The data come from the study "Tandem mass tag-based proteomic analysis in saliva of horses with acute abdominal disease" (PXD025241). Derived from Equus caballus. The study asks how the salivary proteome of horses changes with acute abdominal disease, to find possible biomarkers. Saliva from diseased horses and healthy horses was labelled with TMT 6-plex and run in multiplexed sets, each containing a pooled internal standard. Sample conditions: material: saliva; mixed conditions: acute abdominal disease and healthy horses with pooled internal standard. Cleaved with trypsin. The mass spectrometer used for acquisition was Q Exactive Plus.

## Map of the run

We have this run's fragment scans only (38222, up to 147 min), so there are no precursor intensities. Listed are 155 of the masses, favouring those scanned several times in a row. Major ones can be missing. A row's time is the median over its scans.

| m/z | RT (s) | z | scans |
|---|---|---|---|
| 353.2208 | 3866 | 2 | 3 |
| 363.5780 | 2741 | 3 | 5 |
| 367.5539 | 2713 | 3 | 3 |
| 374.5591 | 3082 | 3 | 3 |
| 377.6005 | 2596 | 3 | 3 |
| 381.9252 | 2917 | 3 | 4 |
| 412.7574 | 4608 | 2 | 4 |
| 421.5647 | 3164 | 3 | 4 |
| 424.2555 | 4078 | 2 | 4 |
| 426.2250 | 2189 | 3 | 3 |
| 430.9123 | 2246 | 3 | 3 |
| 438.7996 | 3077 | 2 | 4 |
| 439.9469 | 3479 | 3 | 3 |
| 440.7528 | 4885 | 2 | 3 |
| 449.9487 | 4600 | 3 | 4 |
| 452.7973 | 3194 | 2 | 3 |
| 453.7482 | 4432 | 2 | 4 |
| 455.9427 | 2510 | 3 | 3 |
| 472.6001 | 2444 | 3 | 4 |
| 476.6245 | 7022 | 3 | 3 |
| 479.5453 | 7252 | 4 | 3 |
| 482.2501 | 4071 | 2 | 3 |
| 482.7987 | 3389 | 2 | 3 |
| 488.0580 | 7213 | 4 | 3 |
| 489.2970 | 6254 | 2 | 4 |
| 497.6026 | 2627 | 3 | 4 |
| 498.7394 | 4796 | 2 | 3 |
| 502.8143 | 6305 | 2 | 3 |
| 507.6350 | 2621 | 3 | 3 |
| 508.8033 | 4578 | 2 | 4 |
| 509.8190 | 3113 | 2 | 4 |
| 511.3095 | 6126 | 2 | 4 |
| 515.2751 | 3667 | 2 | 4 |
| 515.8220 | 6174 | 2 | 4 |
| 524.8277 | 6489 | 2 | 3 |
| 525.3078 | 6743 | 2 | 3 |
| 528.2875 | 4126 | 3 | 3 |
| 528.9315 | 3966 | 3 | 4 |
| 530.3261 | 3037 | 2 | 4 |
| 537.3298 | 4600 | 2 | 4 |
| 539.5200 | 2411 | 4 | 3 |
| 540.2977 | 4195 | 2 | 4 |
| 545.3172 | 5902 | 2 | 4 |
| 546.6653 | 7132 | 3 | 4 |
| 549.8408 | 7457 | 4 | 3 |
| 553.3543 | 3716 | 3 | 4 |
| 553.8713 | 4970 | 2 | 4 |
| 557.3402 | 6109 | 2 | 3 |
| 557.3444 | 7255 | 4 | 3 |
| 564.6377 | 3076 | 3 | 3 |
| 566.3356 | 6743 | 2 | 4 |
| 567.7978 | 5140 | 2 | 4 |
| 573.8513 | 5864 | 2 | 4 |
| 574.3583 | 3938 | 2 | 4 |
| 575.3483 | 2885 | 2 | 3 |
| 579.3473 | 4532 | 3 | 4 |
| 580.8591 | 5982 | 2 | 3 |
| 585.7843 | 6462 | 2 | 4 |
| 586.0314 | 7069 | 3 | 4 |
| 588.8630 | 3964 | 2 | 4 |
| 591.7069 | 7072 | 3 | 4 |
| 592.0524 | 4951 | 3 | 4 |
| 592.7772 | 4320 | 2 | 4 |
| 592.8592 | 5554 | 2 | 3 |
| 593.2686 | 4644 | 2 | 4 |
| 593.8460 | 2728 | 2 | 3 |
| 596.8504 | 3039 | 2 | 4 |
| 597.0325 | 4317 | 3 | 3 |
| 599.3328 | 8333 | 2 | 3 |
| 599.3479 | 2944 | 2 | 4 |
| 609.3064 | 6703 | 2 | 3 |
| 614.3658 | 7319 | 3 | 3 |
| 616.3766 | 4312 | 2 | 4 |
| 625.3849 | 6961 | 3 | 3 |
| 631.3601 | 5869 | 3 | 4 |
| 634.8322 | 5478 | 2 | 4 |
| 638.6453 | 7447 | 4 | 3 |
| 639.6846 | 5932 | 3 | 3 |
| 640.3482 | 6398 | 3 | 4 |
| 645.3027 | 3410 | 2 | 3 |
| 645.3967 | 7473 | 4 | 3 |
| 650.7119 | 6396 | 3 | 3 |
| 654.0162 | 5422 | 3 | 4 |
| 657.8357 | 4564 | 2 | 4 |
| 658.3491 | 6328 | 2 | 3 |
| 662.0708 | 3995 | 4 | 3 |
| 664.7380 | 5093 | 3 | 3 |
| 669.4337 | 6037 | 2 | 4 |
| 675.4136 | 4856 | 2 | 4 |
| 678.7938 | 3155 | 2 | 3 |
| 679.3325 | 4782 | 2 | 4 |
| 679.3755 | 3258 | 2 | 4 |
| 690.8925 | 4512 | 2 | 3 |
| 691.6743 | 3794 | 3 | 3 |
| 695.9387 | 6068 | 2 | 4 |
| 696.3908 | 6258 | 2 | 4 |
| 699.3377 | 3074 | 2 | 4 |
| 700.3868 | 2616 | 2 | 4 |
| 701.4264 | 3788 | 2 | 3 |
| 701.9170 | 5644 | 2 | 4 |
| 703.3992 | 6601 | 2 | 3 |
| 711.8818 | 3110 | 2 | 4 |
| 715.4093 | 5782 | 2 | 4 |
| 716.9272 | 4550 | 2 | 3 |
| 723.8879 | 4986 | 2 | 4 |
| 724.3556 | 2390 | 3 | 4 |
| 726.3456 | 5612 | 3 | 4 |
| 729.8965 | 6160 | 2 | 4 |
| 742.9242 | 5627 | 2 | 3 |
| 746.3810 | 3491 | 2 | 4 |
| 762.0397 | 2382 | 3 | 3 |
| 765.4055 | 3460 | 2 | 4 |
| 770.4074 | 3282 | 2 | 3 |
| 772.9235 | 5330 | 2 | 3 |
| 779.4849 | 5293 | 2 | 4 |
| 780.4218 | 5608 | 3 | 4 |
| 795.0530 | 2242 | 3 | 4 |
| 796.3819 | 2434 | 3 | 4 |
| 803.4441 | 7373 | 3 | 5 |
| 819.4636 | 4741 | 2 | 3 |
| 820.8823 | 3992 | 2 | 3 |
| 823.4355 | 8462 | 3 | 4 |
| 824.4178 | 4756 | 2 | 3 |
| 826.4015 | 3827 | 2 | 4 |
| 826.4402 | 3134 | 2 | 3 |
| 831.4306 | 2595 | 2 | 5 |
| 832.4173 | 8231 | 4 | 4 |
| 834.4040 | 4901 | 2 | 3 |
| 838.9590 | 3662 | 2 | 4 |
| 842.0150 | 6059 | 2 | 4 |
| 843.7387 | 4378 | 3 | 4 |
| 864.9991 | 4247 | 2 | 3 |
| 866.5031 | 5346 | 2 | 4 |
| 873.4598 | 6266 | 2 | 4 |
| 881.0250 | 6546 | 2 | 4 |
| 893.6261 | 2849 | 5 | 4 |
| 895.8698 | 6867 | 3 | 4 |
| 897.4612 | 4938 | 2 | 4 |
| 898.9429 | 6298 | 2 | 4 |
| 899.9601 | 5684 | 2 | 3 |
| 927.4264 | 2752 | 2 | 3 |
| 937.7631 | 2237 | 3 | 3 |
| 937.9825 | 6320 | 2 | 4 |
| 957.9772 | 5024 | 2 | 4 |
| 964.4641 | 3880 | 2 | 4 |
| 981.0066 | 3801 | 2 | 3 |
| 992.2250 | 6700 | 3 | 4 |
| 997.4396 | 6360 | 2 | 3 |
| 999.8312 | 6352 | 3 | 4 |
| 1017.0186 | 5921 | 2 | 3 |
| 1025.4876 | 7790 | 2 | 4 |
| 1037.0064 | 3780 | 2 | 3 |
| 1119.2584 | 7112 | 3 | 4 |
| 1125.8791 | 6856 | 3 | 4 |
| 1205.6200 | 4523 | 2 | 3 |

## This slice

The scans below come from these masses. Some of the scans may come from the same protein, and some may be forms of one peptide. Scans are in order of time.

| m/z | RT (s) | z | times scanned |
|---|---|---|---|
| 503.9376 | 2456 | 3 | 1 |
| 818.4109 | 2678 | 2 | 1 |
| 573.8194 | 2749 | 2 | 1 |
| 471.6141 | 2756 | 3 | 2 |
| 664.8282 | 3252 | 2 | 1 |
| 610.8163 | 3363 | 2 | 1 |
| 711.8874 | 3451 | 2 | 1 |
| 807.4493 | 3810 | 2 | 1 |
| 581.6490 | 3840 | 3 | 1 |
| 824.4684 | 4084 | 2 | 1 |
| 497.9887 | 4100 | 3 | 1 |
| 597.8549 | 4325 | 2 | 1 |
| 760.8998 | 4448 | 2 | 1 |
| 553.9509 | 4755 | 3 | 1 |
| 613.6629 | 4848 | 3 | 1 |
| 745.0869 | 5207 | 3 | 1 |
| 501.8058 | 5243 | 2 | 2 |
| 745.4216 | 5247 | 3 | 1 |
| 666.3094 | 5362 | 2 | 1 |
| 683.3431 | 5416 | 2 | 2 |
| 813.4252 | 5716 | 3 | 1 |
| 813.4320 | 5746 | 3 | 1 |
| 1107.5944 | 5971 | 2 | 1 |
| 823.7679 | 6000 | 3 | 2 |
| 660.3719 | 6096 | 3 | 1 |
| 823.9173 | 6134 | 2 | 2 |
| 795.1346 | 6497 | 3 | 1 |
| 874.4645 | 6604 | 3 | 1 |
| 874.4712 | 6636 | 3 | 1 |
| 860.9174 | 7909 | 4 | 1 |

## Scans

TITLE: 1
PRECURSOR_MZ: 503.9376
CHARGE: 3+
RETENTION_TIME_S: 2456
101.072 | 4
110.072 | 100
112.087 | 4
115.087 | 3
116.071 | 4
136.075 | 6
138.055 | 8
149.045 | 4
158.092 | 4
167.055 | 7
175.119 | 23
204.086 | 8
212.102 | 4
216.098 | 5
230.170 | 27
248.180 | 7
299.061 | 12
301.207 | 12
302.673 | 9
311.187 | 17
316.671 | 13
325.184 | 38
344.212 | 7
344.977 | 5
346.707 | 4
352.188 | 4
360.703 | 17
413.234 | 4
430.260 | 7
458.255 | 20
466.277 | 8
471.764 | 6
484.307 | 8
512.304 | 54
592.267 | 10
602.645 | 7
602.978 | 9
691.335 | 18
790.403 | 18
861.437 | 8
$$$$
Fragment matches:
* 175.119 = y1 +R
* 592.267 = y5
* 691.335 = y6 +V
* 790.403 = y7 +V
* 861.437 = y8 +A
* 301.207 = b1 +[+229.1629]-A
* 512.304 = b3 +PN
* 325.184 = b4++ +H
* 360.703 = b5++ +A
* 158.092 = y1-NH3
* 316.671 = b4-NH3++
* 352.188 = b5-NH3++
* 484.307 = a3
* 212.102 = internal PN
* 216.098 = internal SQ
* 101.072 = immonium Q
* 110.072 = immonium H
* 112.087 = immonium R-NH3
* 230.170 = intact tag
Sequences that fit:
1) [+229.1629]-APNHAVVSQSDR: confident

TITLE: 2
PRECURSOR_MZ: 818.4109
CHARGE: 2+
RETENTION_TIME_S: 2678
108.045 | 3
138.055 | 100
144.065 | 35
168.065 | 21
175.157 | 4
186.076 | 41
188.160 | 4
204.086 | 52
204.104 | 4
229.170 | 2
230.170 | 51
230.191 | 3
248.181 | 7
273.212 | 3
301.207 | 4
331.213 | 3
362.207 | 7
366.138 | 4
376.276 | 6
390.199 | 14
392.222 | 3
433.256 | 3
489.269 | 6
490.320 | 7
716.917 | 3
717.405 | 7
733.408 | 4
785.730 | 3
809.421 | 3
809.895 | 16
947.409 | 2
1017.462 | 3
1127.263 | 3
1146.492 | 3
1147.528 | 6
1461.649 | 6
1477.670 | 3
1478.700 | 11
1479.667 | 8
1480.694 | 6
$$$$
Fragment matches:
* 376.276 = y1 +K[+229.1629]
* 490.320 = y2 +N
* 733.408 = y4 +NE
* 390.199 = b1 +[+229.1629]-C[+57.0215]
* 489.269 = b2 +V
* 1017.462 = b7
* 1146.492 = b8 +E
* 362.207 = a1
* 809.895 = precursor-NH3++
* 230.170 = intact tag
Sequences that fit:
1) [+229.1629]-C[+57.0215]VGNNENENK[+229.1629]: fairly confident

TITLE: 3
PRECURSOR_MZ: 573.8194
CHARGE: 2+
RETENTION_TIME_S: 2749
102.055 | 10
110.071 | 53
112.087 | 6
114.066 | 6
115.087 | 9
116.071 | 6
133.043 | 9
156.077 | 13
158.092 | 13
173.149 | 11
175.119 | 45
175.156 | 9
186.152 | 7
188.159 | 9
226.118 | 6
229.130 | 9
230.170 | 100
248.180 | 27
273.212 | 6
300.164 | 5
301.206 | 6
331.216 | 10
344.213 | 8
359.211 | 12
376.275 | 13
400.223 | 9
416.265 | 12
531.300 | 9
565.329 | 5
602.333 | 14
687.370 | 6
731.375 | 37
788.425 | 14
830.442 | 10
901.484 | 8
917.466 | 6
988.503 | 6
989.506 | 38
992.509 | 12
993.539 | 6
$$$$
Fragment matches:
* 175.119 = y1 +R
* 416.265 = y4 +VAA
* 687.370 = y7 +AAE
* 788.425 = y8 +T
* 359.211 = b1 +[+229.1629]-E
* 531.300 = b3 +TA
* 602.333 = b4 +A
* 731.375 = b5 +E
* 830.442 = b6 +V
* 901.484 = b7 +A
* 158.092 = y1-NH3
* 229.130 = y2-NH3
* 300.164 = y3-NH3
* 331.216 = a1
* 102.055 = immonium E
* 112.087 = immonium R-NH3
* 230.170 = intact tag
Sequences that fit:
1) [+229.1629]-ETAAEVAAR: confident

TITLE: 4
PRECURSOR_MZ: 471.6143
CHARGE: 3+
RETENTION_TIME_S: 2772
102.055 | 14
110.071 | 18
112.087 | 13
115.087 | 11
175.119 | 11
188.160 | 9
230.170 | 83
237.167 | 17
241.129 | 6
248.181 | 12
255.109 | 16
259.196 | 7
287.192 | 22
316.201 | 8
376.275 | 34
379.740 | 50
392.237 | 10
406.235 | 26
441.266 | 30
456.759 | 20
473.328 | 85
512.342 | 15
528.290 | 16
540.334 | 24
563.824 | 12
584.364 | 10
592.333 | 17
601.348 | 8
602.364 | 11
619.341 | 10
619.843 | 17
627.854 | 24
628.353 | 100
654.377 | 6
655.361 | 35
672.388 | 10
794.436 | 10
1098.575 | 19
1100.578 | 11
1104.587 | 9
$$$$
Fragment matches:
* 376.275 = y1 +K[+229.1629]
* 473.328 = y2 +P
* 237.167 = y2++
* 379.740 = y4++ +RE
* 563.824 = y8++
* 287.192 = b1 +[+229.1629]-G
* 441.266 = b3 +PG
* 540.334 = b4 +V
* 655.361 = b5 +D
* 406.235 = b6++ +R
* 584.364 = y3-H2O
* 794.436 = b6-NH3
* 259.196 = a1
* 512.342 = a4
* 102.055 = immonium E
* 112.087 = immonium R-NH3
* 230.170 = intact tag
Sequences that fit:
1) [+229.1629]-GPGVDREPK[+229.1629]: confident

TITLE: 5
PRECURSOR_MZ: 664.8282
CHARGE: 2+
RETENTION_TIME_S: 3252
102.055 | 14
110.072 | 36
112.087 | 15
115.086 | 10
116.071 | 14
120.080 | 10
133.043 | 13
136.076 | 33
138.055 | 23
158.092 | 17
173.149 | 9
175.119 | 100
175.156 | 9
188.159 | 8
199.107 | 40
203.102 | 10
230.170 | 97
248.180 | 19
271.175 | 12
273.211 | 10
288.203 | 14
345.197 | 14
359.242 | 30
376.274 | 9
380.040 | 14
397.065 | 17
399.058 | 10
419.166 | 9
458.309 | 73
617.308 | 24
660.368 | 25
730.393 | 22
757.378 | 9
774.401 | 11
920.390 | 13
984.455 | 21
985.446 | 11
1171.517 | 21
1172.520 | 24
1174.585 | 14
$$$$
Fragment matches:
* 175.119 = y1 +R
* 984.455 = y8
* 345.197 = b1 +[+229.1629]-D
* 617.308 = b4 +TGN
* 730.393 = b5 +L
* 158.092 = y1-NH3
* 419.166 = y3-NH3
* 112.087 = immonium R-NH3
* 133.043 = immonium C(cam)
* 136.076 = immonium Y
* 230.170 = intact tag
Sequences that fit:
1) [+229.1629]-DTGNLYC[+57.0215]TR: confident

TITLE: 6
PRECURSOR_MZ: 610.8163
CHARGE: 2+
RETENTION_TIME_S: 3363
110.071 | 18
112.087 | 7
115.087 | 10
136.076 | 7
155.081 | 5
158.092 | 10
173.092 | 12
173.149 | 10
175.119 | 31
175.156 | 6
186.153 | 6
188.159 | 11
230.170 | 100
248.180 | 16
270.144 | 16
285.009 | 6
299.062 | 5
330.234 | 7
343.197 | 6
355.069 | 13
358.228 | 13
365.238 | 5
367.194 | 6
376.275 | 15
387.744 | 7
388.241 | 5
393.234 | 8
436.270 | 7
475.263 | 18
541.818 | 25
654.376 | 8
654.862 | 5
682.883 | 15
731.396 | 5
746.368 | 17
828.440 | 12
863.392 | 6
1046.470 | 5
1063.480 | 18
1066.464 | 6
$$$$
Fragment matches:
* 175.119 = y1 +R
* 475.263 = y4 +VSN
* 863.392 = y7 +WSD
* 358.228 = b1 +[+229.1629]-Q
* 746.368 = b4 +WSD
* 158.092 = y1-NH3
* 330.234 = a1
* 112.087 = immonium R-NH3
* 230.170 = intact tag
Sequences that fit:
1) [+229.1629]-QWSDVSNR: tentative

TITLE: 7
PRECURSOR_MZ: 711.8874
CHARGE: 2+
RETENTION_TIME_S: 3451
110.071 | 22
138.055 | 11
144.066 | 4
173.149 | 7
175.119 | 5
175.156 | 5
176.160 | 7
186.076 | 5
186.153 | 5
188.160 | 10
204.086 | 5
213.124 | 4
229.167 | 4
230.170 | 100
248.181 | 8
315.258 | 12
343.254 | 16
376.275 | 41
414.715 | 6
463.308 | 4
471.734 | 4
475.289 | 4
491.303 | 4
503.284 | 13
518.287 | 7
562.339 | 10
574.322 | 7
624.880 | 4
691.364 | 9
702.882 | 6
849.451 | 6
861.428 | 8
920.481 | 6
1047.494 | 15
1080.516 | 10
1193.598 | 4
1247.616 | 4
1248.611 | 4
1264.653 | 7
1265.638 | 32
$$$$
Fragment matches:
* 376.275 = y1 +K[+229.1629]
* 491.303 = y2 +D
* 562.339 = y3 +A
* 849.451 = y6 +GTE
* 920.481 = y7 +A
* 1080.516 = y8 +C[+57.0215]
* 343.254 = b1 +[+229.1629]-L
* 503.284 = b2 +C[+57.0215]
* 574.322 = b3 +A
* 861.428 = b6 +GTE
* 1047.494 = b8 +AD
* 315.258 = a1
* 475.289 = a2
* 702.882 = precursor-H2O++
* 230.170 = intact tag
Sequences that fit:
1) [+229.1629]-LC[+57.0215]AGTEADK[+229.1629]: confident

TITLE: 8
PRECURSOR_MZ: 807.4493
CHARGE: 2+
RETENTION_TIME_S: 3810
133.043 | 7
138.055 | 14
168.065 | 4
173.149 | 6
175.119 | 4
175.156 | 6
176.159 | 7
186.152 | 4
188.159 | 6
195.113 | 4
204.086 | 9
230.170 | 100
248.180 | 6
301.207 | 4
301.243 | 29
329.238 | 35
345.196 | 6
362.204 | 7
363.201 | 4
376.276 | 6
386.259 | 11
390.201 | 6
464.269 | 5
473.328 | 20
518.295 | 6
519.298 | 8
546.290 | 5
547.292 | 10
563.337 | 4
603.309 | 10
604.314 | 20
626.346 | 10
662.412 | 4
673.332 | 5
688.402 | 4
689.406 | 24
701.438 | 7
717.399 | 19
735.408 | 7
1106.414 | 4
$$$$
Fragment matches:
* 376.276 = y1 +K[+229.1629]
* 473.328 = y2 +P
* 345.196 = b1 +[+229.1629]-D
* 673.332 = b4 +VND
* 626.346 = y10-H2O++
* 230.170 = intact tag
Sequences that fit:
1) [+229.1629]-DVNDNGPSIPK[+229.1629]: leaning

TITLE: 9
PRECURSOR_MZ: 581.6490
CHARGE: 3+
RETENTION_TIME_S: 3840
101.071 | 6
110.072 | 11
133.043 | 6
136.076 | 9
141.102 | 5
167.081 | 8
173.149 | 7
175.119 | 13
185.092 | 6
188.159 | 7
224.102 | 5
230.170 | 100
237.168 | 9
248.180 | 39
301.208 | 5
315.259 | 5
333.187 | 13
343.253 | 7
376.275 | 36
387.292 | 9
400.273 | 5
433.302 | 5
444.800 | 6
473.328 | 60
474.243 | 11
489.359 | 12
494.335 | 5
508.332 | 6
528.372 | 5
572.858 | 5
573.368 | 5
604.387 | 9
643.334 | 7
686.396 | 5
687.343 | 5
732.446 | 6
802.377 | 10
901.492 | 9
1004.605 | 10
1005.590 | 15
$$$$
Fragment matches:
* 376.275 = y1 +K[+229.1629]
* 473.328 = y2 +P
* 237.168 = y2++
* 474.243 = b2 +[+229.1629]-ED
* 802.377 = b5 +VND
* 230.170 = intact tag
Sequences that fit:
1) [+229.1629]-EDVNDNGPSIPK[+229.1629]: leaning

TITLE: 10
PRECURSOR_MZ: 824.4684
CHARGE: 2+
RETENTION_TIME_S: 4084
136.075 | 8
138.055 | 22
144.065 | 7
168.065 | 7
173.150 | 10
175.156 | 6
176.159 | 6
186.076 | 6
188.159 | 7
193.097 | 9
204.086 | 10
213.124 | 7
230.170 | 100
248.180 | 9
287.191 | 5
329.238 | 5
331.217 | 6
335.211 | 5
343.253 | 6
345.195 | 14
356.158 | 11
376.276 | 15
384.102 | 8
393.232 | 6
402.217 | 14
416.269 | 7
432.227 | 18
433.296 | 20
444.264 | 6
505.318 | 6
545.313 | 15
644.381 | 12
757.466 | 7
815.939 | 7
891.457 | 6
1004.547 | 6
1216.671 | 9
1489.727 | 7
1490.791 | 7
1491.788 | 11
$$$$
Fragment matches:
* 376.276 = y1 +K[+229.1629]
* 433.296 = y2 +G
* 891.457 = y6
* 1004.547 = y7 +L
* 345.195 = b1 +[+229.1629]-D
* 444.264 = b2 +V
* 545.313 = b3 +T
* 644.381 = b4 +V
* 757.466 = b5 +L
* 416.269 = a2
* 230.170 = intact tag
Sequences that fit:
1) [+229.1629]-DVTVLQNTDGK[+229.1629]: confident

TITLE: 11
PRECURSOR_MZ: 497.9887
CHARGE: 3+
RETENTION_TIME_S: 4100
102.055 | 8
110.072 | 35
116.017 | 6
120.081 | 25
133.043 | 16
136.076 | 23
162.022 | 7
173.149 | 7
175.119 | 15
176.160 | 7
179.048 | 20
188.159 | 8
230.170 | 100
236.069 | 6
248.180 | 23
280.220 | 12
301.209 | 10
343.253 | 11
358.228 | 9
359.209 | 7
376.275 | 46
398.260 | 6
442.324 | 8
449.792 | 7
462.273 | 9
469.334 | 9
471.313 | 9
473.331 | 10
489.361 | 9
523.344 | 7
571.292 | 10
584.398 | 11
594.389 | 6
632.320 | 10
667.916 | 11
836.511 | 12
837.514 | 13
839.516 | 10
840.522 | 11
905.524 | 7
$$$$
Fragment matches:
* 376.275 = y1 +K[+229.1629]
* 523.344 = y2 +F
* 905.524 = y6
* 449.792 = b4++
* 120.081 = immonium F
* 230.170 = intact tag
Sequences that fit:
1) [+229.1629]-K[+229.1629]PVDAFK[+229.1629]: leaning

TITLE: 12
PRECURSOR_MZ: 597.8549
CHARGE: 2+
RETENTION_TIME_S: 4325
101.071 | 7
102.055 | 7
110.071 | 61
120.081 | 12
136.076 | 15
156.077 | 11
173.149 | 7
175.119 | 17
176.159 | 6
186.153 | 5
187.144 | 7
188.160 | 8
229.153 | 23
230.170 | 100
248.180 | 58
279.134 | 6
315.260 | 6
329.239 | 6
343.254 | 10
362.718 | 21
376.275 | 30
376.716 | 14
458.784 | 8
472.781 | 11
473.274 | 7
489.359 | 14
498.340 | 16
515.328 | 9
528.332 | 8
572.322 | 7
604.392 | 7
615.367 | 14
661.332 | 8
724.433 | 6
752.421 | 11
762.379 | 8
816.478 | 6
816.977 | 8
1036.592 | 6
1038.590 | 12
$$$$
Fragment matches:
* 229.153 = y2 +PL
* 343.254 = b1 +[+229.1629]-L
* 528.332 = b3 +GQ
* 615.367 = b4 +S
* 752.421 = b5 +H
* 376.716 = b5++
* 315.260 = a1
* 724.433 = a5
* 101.071 = immonium Q
* 110.071 = immonium H
* 230.170 = intact tag
Sequences that fit:
1) [+229.1629]-LGQSHITPL: confident

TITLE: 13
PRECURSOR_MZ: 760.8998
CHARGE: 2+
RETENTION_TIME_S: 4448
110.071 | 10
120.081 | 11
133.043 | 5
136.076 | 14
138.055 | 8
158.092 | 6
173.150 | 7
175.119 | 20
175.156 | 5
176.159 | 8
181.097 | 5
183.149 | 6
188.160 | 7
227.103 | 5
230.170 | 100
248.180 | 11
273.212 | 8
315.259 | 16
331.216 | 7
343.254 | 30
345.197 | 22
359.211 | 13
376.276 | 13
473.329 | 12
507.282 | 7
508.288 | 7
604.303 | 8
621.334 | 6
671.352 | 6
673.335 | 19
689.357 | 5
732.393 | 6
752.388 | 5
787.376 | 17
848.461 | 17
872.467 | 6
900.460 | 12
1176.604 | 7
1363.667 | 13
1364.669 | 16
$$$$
Fragment matches:
* 175.119 = y1 +R
* 621.334 = y5
* 848.461 = y7 +NL
* 1176.604 = y10 +VND
* 345.197 = b1 +[+229.1629]-D
* 673.335 = b4 +VND
* 787.376 = b5 +N
* 900.460 = b6 +L
* 158.092 = y1-NH3
* 604.303 = y5-NH3
* 872.467 = a6
* 752.388 = precursor-NH3++
* 120.081 = immonium F
* 230.170 = intact tag
Sequences that fit:
1) [+229.1629]-DVNDNLPTFTR: confident

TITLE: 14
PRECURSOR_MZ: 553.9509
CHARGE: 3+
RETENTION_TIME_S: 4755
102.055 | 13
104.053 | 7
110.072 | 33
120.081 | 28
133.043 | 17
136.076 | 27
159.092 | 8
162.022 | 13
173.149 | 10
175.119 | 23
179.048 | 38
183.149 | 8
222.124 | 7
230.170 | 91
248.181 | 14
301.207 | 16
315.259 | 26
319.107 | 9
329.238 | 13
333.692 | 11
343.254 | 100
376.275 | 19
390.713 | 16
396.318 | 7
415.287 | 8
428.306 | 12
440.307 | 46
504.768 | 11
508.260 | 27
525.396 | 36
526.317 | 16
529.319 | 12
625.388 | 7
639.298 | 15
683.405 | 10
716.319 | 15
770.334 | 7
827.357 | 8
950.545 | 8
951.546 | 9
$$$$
Fragment matches:
* 175.119 = y1 +R
* 716.319 = y6
* 329.238 = b1 +[+229.1629]-V
* 428.306 = b2 +V
* 102.055 = immonium E
* 133.043 = immonium C(cam)
* 159.092 = immonium W
* 230.170 = intact tag
Sequences that fit:
1) [+229.1629]-VVWC[+57.0215]AVGPEEER: fairly confident

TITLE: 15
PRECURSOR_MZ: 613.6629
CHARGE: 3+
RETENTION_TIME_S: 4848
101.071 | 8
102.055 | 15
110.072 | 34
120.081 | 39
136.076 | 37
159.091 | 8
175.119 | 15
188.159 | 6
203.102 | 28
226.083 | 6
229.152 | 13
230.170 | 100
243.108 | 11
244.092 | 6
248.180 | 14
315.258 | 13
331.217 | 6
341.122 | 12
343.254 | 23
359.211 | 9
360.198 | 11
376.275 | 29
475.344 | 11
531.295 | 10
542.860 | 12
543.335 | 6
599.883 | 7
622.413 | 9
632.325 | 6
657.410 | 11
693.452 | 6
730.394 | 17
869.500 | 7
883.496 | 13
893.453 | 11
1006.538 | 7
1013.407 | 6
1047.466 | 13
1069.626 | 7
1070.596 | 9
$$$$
Fragment matches:
* 376.275 = y1 +K[+229.1629]
* 475.344 = y2 +V
* 622.413 = y3 +F
* 693.452 = y4 +A
* 632.325 = b3 +[+229.1629]-C[+57.0215]LE
* 1047.466 = b8
* 102.055 = immonium E
* 120.081 = immonium F
* 230.170 = intact tag
Sequences that fit:
1) [+229.1629]-C[+57.0215]LEN[+0.9840]GAGDVAFVK[+229.1629]: fairly confident

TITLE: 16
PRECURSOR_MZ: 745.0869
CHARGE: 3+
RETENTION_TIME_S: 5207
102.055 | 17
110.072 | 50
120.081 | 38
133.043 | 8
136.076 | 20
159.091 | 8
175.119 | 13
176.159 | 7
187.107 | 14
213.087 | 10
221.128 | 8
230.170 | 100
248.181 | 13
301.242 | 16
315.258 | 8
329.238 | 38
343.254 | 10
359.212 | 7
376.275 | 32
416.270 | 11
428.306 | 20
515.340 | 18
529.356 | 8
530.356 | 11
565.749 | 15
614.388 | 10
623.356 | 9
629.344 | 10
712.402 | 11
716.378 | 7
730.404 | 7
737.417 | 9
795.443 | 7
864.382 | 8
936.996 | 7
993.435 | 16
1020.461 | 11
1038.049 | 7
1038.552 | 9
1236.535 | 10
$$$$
Fragment matches:
* 175.119 = y1 +R
* 730.404 = y10++
* 329.238 = b1 +[+229.1629]-V
* 529.356 = b3 +TV
* 623.356 = b7++
* 301.242 = a1
* 102.055 = immonium E
* 159.091 = immonium W
* 230.170 = intact tag
* 530.356 = b3 M+1
Sequences that fit:
1) [+229.1629]-VTVEDK[+229.1629]DLINTANWR at M+1: tentative

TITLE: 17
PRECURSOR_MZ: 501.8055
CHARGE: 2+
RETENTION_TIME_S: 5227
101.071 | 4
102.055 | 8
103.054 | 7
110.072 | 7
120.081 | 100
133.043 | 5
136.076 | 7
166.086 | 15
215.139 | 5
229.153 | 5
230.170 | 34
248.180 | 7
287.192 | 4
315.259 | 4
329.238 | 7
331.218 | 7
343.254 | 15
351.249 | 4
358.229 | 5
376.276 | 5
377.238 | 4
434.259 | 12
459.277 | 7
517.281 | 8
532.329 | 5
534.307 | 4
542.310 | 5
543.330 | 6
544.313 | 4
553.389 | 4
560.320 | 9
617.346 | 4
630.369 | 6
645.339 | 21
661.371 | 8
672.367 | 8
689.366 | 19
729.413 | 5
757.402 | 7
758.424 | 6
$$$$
Fragment matches: nothing assigned
Sequences that fit: no reliable match

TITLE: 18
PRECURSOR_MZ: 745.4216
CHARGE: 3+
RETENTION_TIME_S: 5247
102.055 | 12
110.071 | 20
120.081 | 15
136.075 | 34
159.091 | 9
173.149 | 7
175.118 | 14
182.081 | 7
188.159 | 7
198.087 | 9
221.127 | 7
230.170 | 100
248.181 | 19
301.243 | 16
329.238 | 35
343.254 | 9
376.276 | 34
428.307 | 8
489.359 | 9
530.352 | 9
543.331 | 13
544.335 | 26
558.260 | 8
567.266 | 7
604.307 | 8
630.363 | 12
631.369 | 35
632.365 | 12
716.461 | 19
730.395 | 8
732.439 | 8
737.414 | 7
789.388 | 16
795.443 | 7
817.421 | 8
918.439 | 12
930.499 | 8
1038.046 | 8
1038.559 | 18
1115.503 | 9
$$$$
Fragment matches:
* 175.118 = y1 +R
* 329.238 = b1 +[+229.1629]-V
* 301.243 = a1
* 102.055 = immonium E
* 159.091 = immonium W
* 230.170 = intact tag
Sequences that fit:
1) [+229.1629]-VTVEDK[+229.1629]DLINTANWR at M+2: tentative

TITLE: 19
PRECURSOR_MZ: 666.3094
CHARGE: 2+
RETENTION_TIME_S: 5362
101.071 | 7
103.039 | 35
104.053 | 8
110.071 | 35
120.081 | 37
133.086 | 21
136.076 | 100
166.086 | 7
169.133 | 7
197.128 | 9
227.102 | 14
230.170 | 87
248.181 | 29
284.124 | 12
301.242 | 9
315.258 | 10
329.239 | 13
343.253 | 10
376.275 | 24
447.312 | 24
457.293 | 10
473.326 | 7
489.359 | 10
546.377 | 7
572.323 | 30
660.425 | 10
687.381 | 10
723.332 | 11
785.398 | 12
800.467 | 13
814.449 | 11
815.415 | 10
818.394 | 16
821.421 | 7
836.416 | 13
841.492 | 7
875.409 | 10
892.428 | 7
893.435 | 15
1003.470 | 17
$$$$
Fragment matches:
* 166.086 = y1 +F
* 329.239 = b1 +[+229.1629]-V
* 457.293 = b2 +Q
* 572.323 = b3 +D
* 818.394 = b5 +MD
* 875.409 = b6 +G
* 1003.470 = b7 +Q
* 301.242 = a1
* 101.071 = immonium Q
* 104.053 = immonium M
* 120.081 = immonium F
* 136.076 = immonium Y
* 230.170 = intact tag
Sequences that fit:
1) [+229.1629]-VQDMDGQYF: confident

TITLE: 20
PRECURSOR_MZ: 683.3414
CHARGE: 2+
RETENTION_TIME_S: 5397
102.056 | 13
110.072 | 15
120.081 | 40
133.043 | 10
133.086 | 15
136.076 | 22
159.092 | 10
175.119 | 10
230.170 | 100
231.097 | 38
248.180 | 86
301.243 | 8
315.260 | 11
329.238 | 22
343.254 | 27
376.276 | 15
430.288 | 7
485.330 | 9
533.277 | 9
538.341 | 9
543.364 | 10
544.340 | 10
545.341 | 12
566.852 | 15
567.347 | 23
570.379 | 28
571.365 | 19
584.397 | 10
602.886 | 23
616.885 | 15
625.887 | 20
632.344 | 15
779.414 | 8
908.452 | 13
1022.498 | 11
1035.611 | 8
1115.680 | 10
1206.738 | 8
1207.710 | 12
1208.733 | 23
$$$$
Fragment matches:
* 231.097 = y2 +PD
* 533.277 = b3 +[+229.1629]-DST
* 632.344 = b4 +V
* 779.414 = b5 +F
* 908.452 = b6 +E
* 1022.498 = b7 +N
* 102.056 = immonium E
* 120.081 = immonium F
* 230.170 = intact tag
Sequences that fit:
1) [+229.1629]-DSTVFENLPD: confident

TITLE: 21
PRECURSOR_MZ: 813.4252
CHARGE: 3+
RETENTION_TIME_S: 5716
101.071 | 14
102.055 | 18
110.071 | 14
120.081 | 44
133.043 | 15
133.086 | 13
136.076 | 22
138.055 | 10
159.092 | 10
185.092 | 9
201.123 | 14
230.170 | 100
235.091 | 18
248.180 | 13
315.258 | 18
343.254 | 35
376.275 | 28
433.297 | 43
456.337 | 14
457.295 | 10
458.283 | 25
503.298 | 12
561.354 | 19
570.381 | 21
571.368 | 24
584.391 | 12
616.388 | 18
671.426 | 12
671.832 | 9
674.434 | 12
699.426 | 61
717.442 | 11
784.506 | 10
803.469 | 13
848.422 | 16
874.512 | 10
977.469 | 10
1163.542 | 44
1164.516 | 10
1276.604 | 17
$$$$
Fragment matches:
* 376.275 = y1 +K[+229.1629]
* 433.297 = y2 +G
* 561.354 = y3 +Q
* 674.434 = y4 +L
* 803.469 = y5 +E
* 874.512 = y6 +A
* 457.295 = b2 +[+229.1629]-NL
* 570.381 = b3 +L
* 717.442 = b4 +F
* 699.426 = b4-H2O
* 101.071 = immonium Q
* 102.055 = immonium E
* 120.081 = immonium F
* 133.043 = immonium C(cam)
* 230.170 = intact tag
Sequences that fit:
1) [+229.1629]-NLLFNDN[+0.9840]TEC[+57.0215]LAELQGK[+229.1629]: tentative
2) [+229.1629]-NLLFN[+0.9840]DNTEC[+57.0215]LAELQGK[+229.1629]: tentative

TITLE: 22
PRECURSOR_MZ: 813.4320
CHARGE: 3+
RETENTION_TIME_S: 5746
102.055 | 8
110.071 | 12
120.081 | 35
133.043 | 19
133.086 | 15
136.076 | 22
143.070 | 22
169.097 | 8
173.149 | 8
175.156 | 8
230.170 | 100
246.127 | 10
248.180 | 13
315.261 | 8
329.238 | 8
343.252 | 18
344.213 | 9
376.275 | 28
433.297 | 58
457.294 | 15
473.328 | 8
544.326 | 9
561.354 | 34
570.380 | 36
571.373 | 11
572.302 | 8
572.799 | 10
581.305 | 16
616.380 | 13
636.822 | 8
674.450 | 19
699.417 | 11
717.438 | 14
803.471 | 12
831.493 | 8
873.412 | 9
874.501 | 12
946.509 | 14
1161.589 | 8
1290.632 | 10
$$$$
Fragment matches:
* 376.275 = y1 +K[+229.1629]
* 433.297 = y2 +G
* 561.354 = y3 +Q
* 674.450 = y4 +L
* 803.471 = y5 +E
* 344.213 = b1 +[+229.1629]-N
* 457.294 = b2 +L
* 570.380 = b3 +L
* 717.438 = b4 +F
* 831.493 = b5 +N
* 946.509 = b6 +D
* 1161.589 = b8 +NT
* 1290.632 = b9 +E
* 544.326 = y3-NH3
* 102.055 = immonium E
* 120.081 = immonium F
* 133.043 = immonium C(cam)
* 230.170 = intact tag
Sequences that fit:
1) [+229.1629]-NLLFNDNTEC[+57.0215]LAELQGK[+229.1629] at M+1: confident

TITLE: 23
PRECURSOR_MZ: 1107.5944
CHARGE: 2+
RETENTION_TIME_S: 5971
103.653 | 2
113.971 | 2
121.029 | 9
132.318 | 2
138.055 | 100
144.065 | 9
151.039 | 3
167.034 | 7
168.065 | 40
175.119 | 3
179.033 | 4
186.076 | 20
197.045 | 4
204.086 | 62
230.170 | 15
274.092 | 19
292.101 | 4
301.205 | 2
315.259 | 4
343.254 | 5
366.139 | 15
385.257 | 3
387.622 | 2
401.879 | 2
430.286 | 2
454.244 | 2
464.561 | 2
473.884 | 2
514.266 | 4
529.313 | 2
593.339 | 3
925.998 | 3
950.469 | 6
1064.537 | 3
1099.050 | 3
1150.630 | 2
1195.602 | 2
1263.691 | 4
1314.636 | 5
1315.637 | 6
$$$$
Fragment matches:
* 175.119 = y1 +R
* 385.257 = y3 +PI
* 1150.630 = y10
* 1263.691 = y11 +L
* 343.254 = b1 +[+229.1629]-L
* 430.286 = b2 +S
* 593.339 = b3 +Y
* 950.469 = b6 +QND
* 315.259 = a1
* 230.170 = intact tag
Sequences that fit:
1) [+229.1629]-LSYQNDLPFGTYTVPIR at M+1: leaning

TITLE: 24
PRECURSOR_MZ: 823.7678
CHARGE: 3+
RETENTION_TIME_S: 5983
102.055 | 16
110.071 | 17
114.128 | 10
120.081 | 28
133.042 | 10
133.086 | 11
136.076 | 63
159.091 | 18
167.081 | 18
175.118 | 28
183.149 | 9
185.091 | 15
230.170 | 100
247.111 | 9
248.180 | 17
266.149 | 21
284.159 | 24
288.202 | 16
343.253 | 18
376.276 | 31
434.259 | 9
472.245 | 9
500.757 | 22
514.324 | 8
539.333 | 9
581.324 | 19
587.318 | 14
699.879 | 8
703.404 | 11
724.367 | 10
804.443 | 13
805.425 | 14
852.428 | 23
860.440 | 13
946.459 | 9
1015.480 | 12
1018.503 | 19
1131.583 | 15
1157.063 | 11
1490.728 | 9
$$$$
Fragment matches:
* 175.118 = y1 +R
* 288.202 = y2 +L
* 703.404 = y6
* 804.443 = y7 +T
* 1018.503 = y17++
* 724.367 = b4
* 852.428 = b5 +Q
* 1015.480 = b6 +Y
* 102.055 = immonium E
* 136.076 = immonium Y
* 230.170 = intact tag
Sequences that fit:
1) [+229.1629]-TTYEQYLGSEYVTSITNLR at M+2: leaning

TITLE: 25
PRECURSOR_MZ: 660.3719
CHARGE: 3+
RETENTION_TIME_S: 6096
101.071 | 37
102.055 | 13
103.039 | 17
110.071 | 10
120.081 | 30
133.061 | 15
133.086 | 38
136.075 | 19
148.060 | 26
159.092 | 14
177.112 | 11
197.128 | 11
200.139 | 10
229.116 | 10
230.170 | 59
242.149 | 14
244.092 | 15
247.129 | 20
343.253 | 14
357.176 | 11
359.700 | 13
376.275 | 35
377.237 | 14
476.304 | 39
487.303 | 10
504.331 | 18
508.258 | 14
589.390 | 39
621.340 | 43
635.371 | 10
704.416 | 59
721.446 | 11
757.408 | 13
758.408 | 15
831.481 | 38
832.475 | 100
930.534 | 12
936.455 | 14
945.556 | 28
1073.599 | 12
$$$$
Fragment matches:
* 376.275 = y1 +K[+229.1629]
* 504.331 = y2 +Q
* 635.371 = y3 +M
* 936.455 = y6 +GDE
* 508.258 = b2 +[+229.1629]-DY
* 621.340 = b3 +L
* 831.481 = b5 +PI
* 930.534 = b6 +V
* 487.303 = y2-NH3
* 101.071 = immonium Q
* 102.055 = immonium E
* 136.075 = immonium Y
* 230.170 = intact tag
Sequences that fit:
1) [+229.1629]-DYLPIVLGDEMQK[+229.1629]: confident

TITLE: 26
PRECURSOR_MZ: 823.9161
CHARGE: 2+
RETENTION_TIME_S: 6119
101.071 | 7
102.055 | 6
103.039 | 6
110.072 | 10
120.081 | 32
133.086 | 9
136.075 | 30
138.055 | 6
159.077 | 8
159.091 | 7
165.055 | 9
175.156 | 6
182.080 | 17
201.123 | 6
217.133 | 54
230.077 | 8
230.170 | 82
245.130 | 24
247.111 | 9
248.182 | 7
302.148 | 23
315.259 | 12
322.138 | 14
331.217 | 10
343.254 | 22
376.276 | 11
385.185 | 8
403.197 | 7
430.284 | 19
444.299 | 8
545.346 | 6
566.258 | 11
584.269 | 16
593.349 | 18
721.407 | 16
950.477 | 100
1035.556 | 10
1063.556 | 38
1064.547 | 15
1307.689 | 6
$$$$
Fragment matches:
* 182.080 = y1 +Y
* 584.269 = y5
* 343.254 = b1 +[+229.1629]-L
* 430.284 = b2 +S
* 593.349 = b3 +Y
* 721.407 = b4 +Q
* 950.477 = b6 +ND
* 1063.556 = b7 +L
* 1307.689 = b9 +PF
* 322.138 = y3-H2O
* 566.258 = y5-H2O
* 315.259 = a1
* 159.077 = internal GT
* 217.133 = internal PF-CO
* 230.077 = internal ND
* 245.130 = internal PF
* 302.148 = internal PFG
* 403.197 = internal PFGT
* 101.071 = immonium Q
* 120.081 = immonium F
* 136.075 = immonium Y
* 230.170 = intact tag
Sequences that fit:
1) [+229.1629]-LSYQNDLPFGTY: confident

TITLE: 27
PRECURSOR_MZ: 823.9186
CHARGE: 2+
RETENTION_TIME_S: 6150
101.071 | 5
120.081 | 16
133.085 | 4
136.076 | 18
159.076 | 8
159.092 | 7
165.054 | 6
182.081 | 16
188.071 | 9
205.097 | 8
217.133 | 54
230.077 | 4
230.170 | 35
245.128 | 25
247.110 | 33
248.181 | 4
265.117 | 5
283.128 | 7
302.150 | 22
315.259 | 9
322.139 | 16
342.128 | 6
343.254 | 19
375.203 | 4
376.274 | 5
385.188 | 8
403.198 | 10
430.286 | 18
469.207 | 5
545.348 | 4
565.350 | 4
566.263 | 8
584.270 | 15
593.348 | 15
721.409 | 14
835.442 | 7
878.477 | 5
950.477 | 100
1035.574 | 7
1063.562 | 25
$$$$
Same precursor as scan 26. Shared peaks include that scan's b1, b2, b3, b4, b6, b7, y1 and y5.
Fragment matches:
* 182.081 = y1 +Y
* 283.128 = y2 +T
* 584.270 = y5 +PFG
* 343.254 = b1 +[+229.1629]-L
* 430.286 = b2 +S
* 593.348 = b3 +Y
* 721.409 = b4 +Q
* 835.442 = b5 +N
* 950.477 = b6 +D
* 1063.562 = b7 +L
* 265.117 = y2-H2O
* 322.139 = y3-H2O
* 469.207 = y4-H2O
* 566.263 = y5-H2O
* 315.259 = a1
* 565.350 = a3
* 159.076 = internal GT
* 205.097 = internal FG
* 217.133 = internal PF-CO
* 230.077 = internal ND
* 245.128 = internal PF
* 302.150 = internal PFG
* 403.198 = internal PFGT
* 101.071 = immonium Q
* 120.081 = immonium F
* 136.076 = immonium Y
* 230.170 = intact tag
Sequences that fit:
1) [+229.1629]-LSYQNDLPFGTY: confident

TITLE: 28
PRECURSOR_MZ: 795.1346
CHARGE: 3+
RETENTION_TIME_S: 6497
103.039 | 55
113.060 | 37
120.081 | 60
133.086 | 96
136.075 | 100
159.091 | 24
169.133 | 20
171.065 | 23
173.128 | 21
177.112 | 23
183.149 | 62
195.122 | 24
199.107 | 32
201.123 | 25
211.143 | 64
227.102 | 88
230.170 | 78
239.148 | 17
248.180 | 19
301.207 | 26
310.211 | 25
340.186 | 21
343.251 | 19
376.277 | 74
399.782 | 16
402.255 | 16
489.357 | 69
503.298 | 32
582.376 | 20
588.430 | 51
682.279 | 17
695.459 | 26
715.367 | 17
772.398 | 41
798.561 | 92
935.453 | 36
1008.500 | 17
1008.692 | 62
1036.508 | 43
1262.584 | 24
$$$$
Fragment matches:
* 376.277 = y1 +K[+229.1629]
* 489.357 = y2 +I
* 588.430 = y3 +V
* 798.561 = y5 +PL
* 399.782 = y5++
* 1008.692 = y7 +PL
* 301.207 = b1 +[+229.1629]-A
* 402.255 = b2 +T
* 503.298 = b3 +T
* 715.367 = b5 +PD
* 772.398 = b6 +G
* 935.453 = b7 +Y
* 1036.508 = b8 +T
* 1262.584 = b10 +PE
* 183.149 = internal LP-CO
* 199.107 = internal TP
* 211.143 = internal LP
* 227.102 = internal PE
* 310.211 = internal PLV
* 340.186 = internal PEL
* 136.075 = immonium Y
* 230.170 = intact tag
Sequences that fit:
1) [+229.1629]-ATTPDGYTPELPLPLVIK[+229.1629]: confident

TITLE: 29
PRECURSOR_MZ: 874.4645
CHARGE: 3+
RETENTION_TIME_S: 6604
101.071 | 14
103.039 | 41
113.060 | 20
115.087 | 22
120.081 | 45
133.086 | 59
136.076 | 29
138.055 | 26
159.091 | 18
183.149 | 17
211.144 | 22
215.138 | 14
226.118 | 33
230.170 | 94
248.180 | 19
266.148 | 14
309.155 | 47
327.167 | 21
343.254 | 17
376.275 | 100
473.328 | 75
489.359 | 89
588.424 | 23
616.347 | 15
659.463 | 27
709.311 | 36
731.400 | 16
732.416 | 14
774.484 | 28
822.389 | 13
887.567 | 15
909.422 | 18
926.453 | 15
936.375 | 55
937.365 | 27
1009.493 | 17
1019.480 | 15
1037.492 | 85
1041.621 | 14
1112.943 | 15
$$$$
Fragment matches:
* 376.275 = y1 +K[+229.1629]
* 489.359 = y2 +L
* 588.424 = y3 +V
* 659.463 = y4 +A
* 774.484 = y5 +D
* 887.567 = y6 +L
* 709.311 = b4
* 822.389 = b5 +L
* 909.422 = b6 +S
* 1037.492 = b7 +Q
* 1019.480 = b7-H2O
* 1009.493 = a7
* 101.071 = immonium Q
* 120.081 = immonium F
* 230.170 = intact tag
Sequences that fit:
1) [+229.1629]-GFC[+57.0215]DLSQPQTLEELDAVLK[+229.1629]: confident

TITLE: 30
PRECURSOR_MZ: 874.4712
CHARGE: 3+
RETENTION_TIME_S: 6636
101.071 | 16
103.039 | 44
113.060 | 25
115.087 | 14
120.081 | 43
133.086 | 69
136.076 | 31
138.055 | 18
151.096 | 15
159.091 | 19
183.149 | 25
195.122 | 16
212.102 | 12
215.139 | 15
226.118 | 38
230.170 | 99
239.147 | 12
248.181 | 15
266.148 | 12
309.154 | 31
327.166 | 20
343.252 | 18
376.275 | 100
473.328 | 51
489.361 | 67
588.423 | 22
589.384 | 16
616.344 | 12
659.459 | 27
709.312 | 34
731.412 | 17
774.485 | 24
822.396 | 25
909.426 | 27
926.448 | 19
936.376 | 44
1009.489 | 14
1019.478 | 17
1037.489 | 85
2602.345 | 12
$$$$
The same precursor as scan 29. The peaks in common include that scan's b5, b6, b7, y1, y2, y3, y4 and y5.
Fragment matches:
* 376.275 = y1 +K[+229.1629]
* 489.361 = y2 +L
* 588.423 = y3 +V
* 659.459 = y4 +A
* 774.485 = y5 +D
* 709.312 = b4
* 822.396 = b5 +L
* 909.426 = b6 +S
* 1037.489 = b7 +Q
* 1019.478 = b7-H2O
* 1009.489 = a7
* 309.154 = internal PQT-H2O
* 327.166 = internal PQT
* 101.071 = immonium Q
* 120.081 = immonium F
* 230.170 = intact tag
Sequences that fit:
1) [+229.1629]-GFC[+57.0215]DLSQPQTLEELDAVLK[+229.1629]: confident

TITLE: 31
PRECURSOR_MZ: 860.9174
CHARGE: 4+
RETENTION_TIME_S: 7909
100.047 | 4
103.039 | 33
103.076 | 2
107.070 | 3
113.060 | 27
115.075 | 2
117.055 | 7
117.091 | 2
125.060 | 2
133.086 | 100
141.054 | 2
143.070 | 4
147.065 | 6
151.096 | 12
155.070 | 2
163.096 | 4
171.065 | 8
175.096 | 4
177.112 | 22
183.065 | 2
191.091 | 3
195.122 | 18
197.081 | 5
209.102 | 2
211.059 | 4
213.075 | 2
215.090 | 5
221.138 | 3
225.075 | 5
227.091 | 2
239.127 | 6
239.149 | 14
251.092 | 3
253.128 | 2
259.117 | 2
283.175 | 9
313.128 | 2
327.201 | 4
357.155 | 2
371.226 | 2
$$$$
Fragment matches: nothing assigned
Sequences that fit: not identified

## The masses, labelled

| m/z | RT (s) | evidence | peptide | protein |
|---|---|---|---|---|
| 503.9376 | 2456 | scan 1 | [+229.1629]-APNHAVVSQSDR | LTF |
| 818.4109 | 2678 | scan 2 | [+229.1629]-C[+57.0215]VGNNENENK[+229.1629] | LTF |
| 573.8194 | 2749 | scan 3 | [+229.1629]-ETAAEVAAR | LTF |
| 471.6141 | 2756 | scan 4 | [+229.1629]-GPGVDREPK[+229.1629] | DSC2 |
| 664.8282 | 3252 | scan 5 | [+229.1629]-DTGNLYC[+57.0215]TR | DSC2 |
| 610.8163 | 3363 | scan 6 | [+229.1629]-QWSDVSNR (only a guess) | LTF, if the peptide is right |
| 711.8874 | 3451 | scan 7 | [+229.1629]-LC[+57.0215]AGTEADK[+229.1629] | LTF |
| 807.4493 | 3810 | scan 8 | [+229.1629]-DVNDNGPSIPK[+229.1629] (uncertain) | DSC2, if the peptide is right |
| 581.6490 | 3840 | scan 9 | [+229.1629]-EDVNDNGPSIPK[+229.1629] (uncertain) | DSC2, if the peptide is right |
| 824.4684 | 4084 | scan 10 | [+229.1629]-DVTVLQNTDGK[+229.1629] | LTF |
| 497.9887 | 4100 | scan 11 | [+229.1629]-K[+229.1629]PVDAFK[+229.1629] (uncertain) | LTF, if the peptide is right |
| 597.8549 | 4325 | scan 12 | [+229.1629]-LGQSHITPL | DSC2 |
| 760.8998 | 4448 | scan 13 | [+229.1629]-DVNDNLPTFTR | DSC2 |
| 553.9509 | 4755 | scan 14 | [+229.1629]-VVWC[+57.0215]AVGPEEER | LTF |
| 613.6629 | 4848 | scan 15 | [+229.1629]-C[+57.0215]LEN[+0.9840]GAGDVAFVK[+229.1629] | LTF |
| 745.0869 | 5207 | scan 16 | [+229.1629]-VTVEDK[+229.1629]DLINTANWR at M+1 (uncertain) | DSC2, if the peptide is right |
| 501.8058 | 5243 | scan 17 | not assigned | - |
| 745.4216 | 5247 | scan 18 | [+229.1629]-VTVEDK[+229.1629]DLINTANWR at M+2 (only a guess) | DSC2, if the peptide is right |
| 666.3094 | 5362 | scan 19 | [+229.1629]-VQDMDGQYF | DSC2 |
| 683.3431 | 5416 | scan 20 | [+229.1629]-DSTVFENLPD | LTF |
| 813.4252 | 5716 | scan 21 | [+229.1629]-NLLFNDN[+0.9840]TEC[+57.0215]LAELQGK[+229.1629] (uncertain) | LTF |
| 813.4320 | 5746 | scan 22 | [+229.1629]-NLLFNDNTEC[+57.0215]LAELQGK[+229.1629] at M+1 | LTF |
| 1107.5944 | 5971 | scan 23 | [+229.1629]-LSYQNDLPFGTYTVPIR at M+1 (uncertain) | DSC2, if the peptide is right |
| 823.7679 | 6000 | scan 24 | [+229.1629]-TTYEQYLGSEYVTSITNLR at M+2 (uncertain) | LTF, if the peptide is right |
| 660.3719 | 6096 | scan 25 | [+229.1629]-DYLPIVLGDEMQK[+229.1629] | LPO |
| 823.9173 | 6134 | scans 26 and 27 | [+229.1629]-LSYQNDLPFGTY | DSC2 |
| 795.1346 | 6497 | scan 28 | [+229.1629]-ATTPDGYTPELPLPLVIK[+229.1629] | DSC2 |
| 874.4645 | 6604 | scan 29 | [+229.1629]-GFC[+57.0215]DLSQPQTLEELDAVLK[+229.1629] | LPO |
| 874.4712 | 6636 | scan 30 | [+229.1629]-GFC[+57.0215]DLSQPQTLEELDAVLK[+229.1629] | LPO |
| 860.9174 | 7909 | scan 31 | not assigned | - |

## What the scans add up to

- Scans 1, 2, 3, 7, 10, 14, 15, 20, 21 and 22: 9 peptides of Lactotransferrin (LTF, O77811). These scans cover residues 178-186, 204-226, 339-347, 351-362, 511-520, 551-561, 598-609 and 644-660 of its 695 residues. Scans 6, 11 and 24 may belong here too.
- Scans 4, 5, 12, 13, 19, 26, 27 and 28: 7 peptides of Desmocollin 2 (DSC2, F6UVP2). These scans cover residues 172-180, 188-196, 212-229, 322-330, 344-354, 633-644 and 654-662 of its 897 residues. Scans 8, 9, 16, 18 and 23 may belong here too.
- Scans 25, 29 and 30: 2 peptides of Lactoperoxidase (LPO, F7C3Z3). These scans cover residues 427-439 and 570-588 of its 711 residues.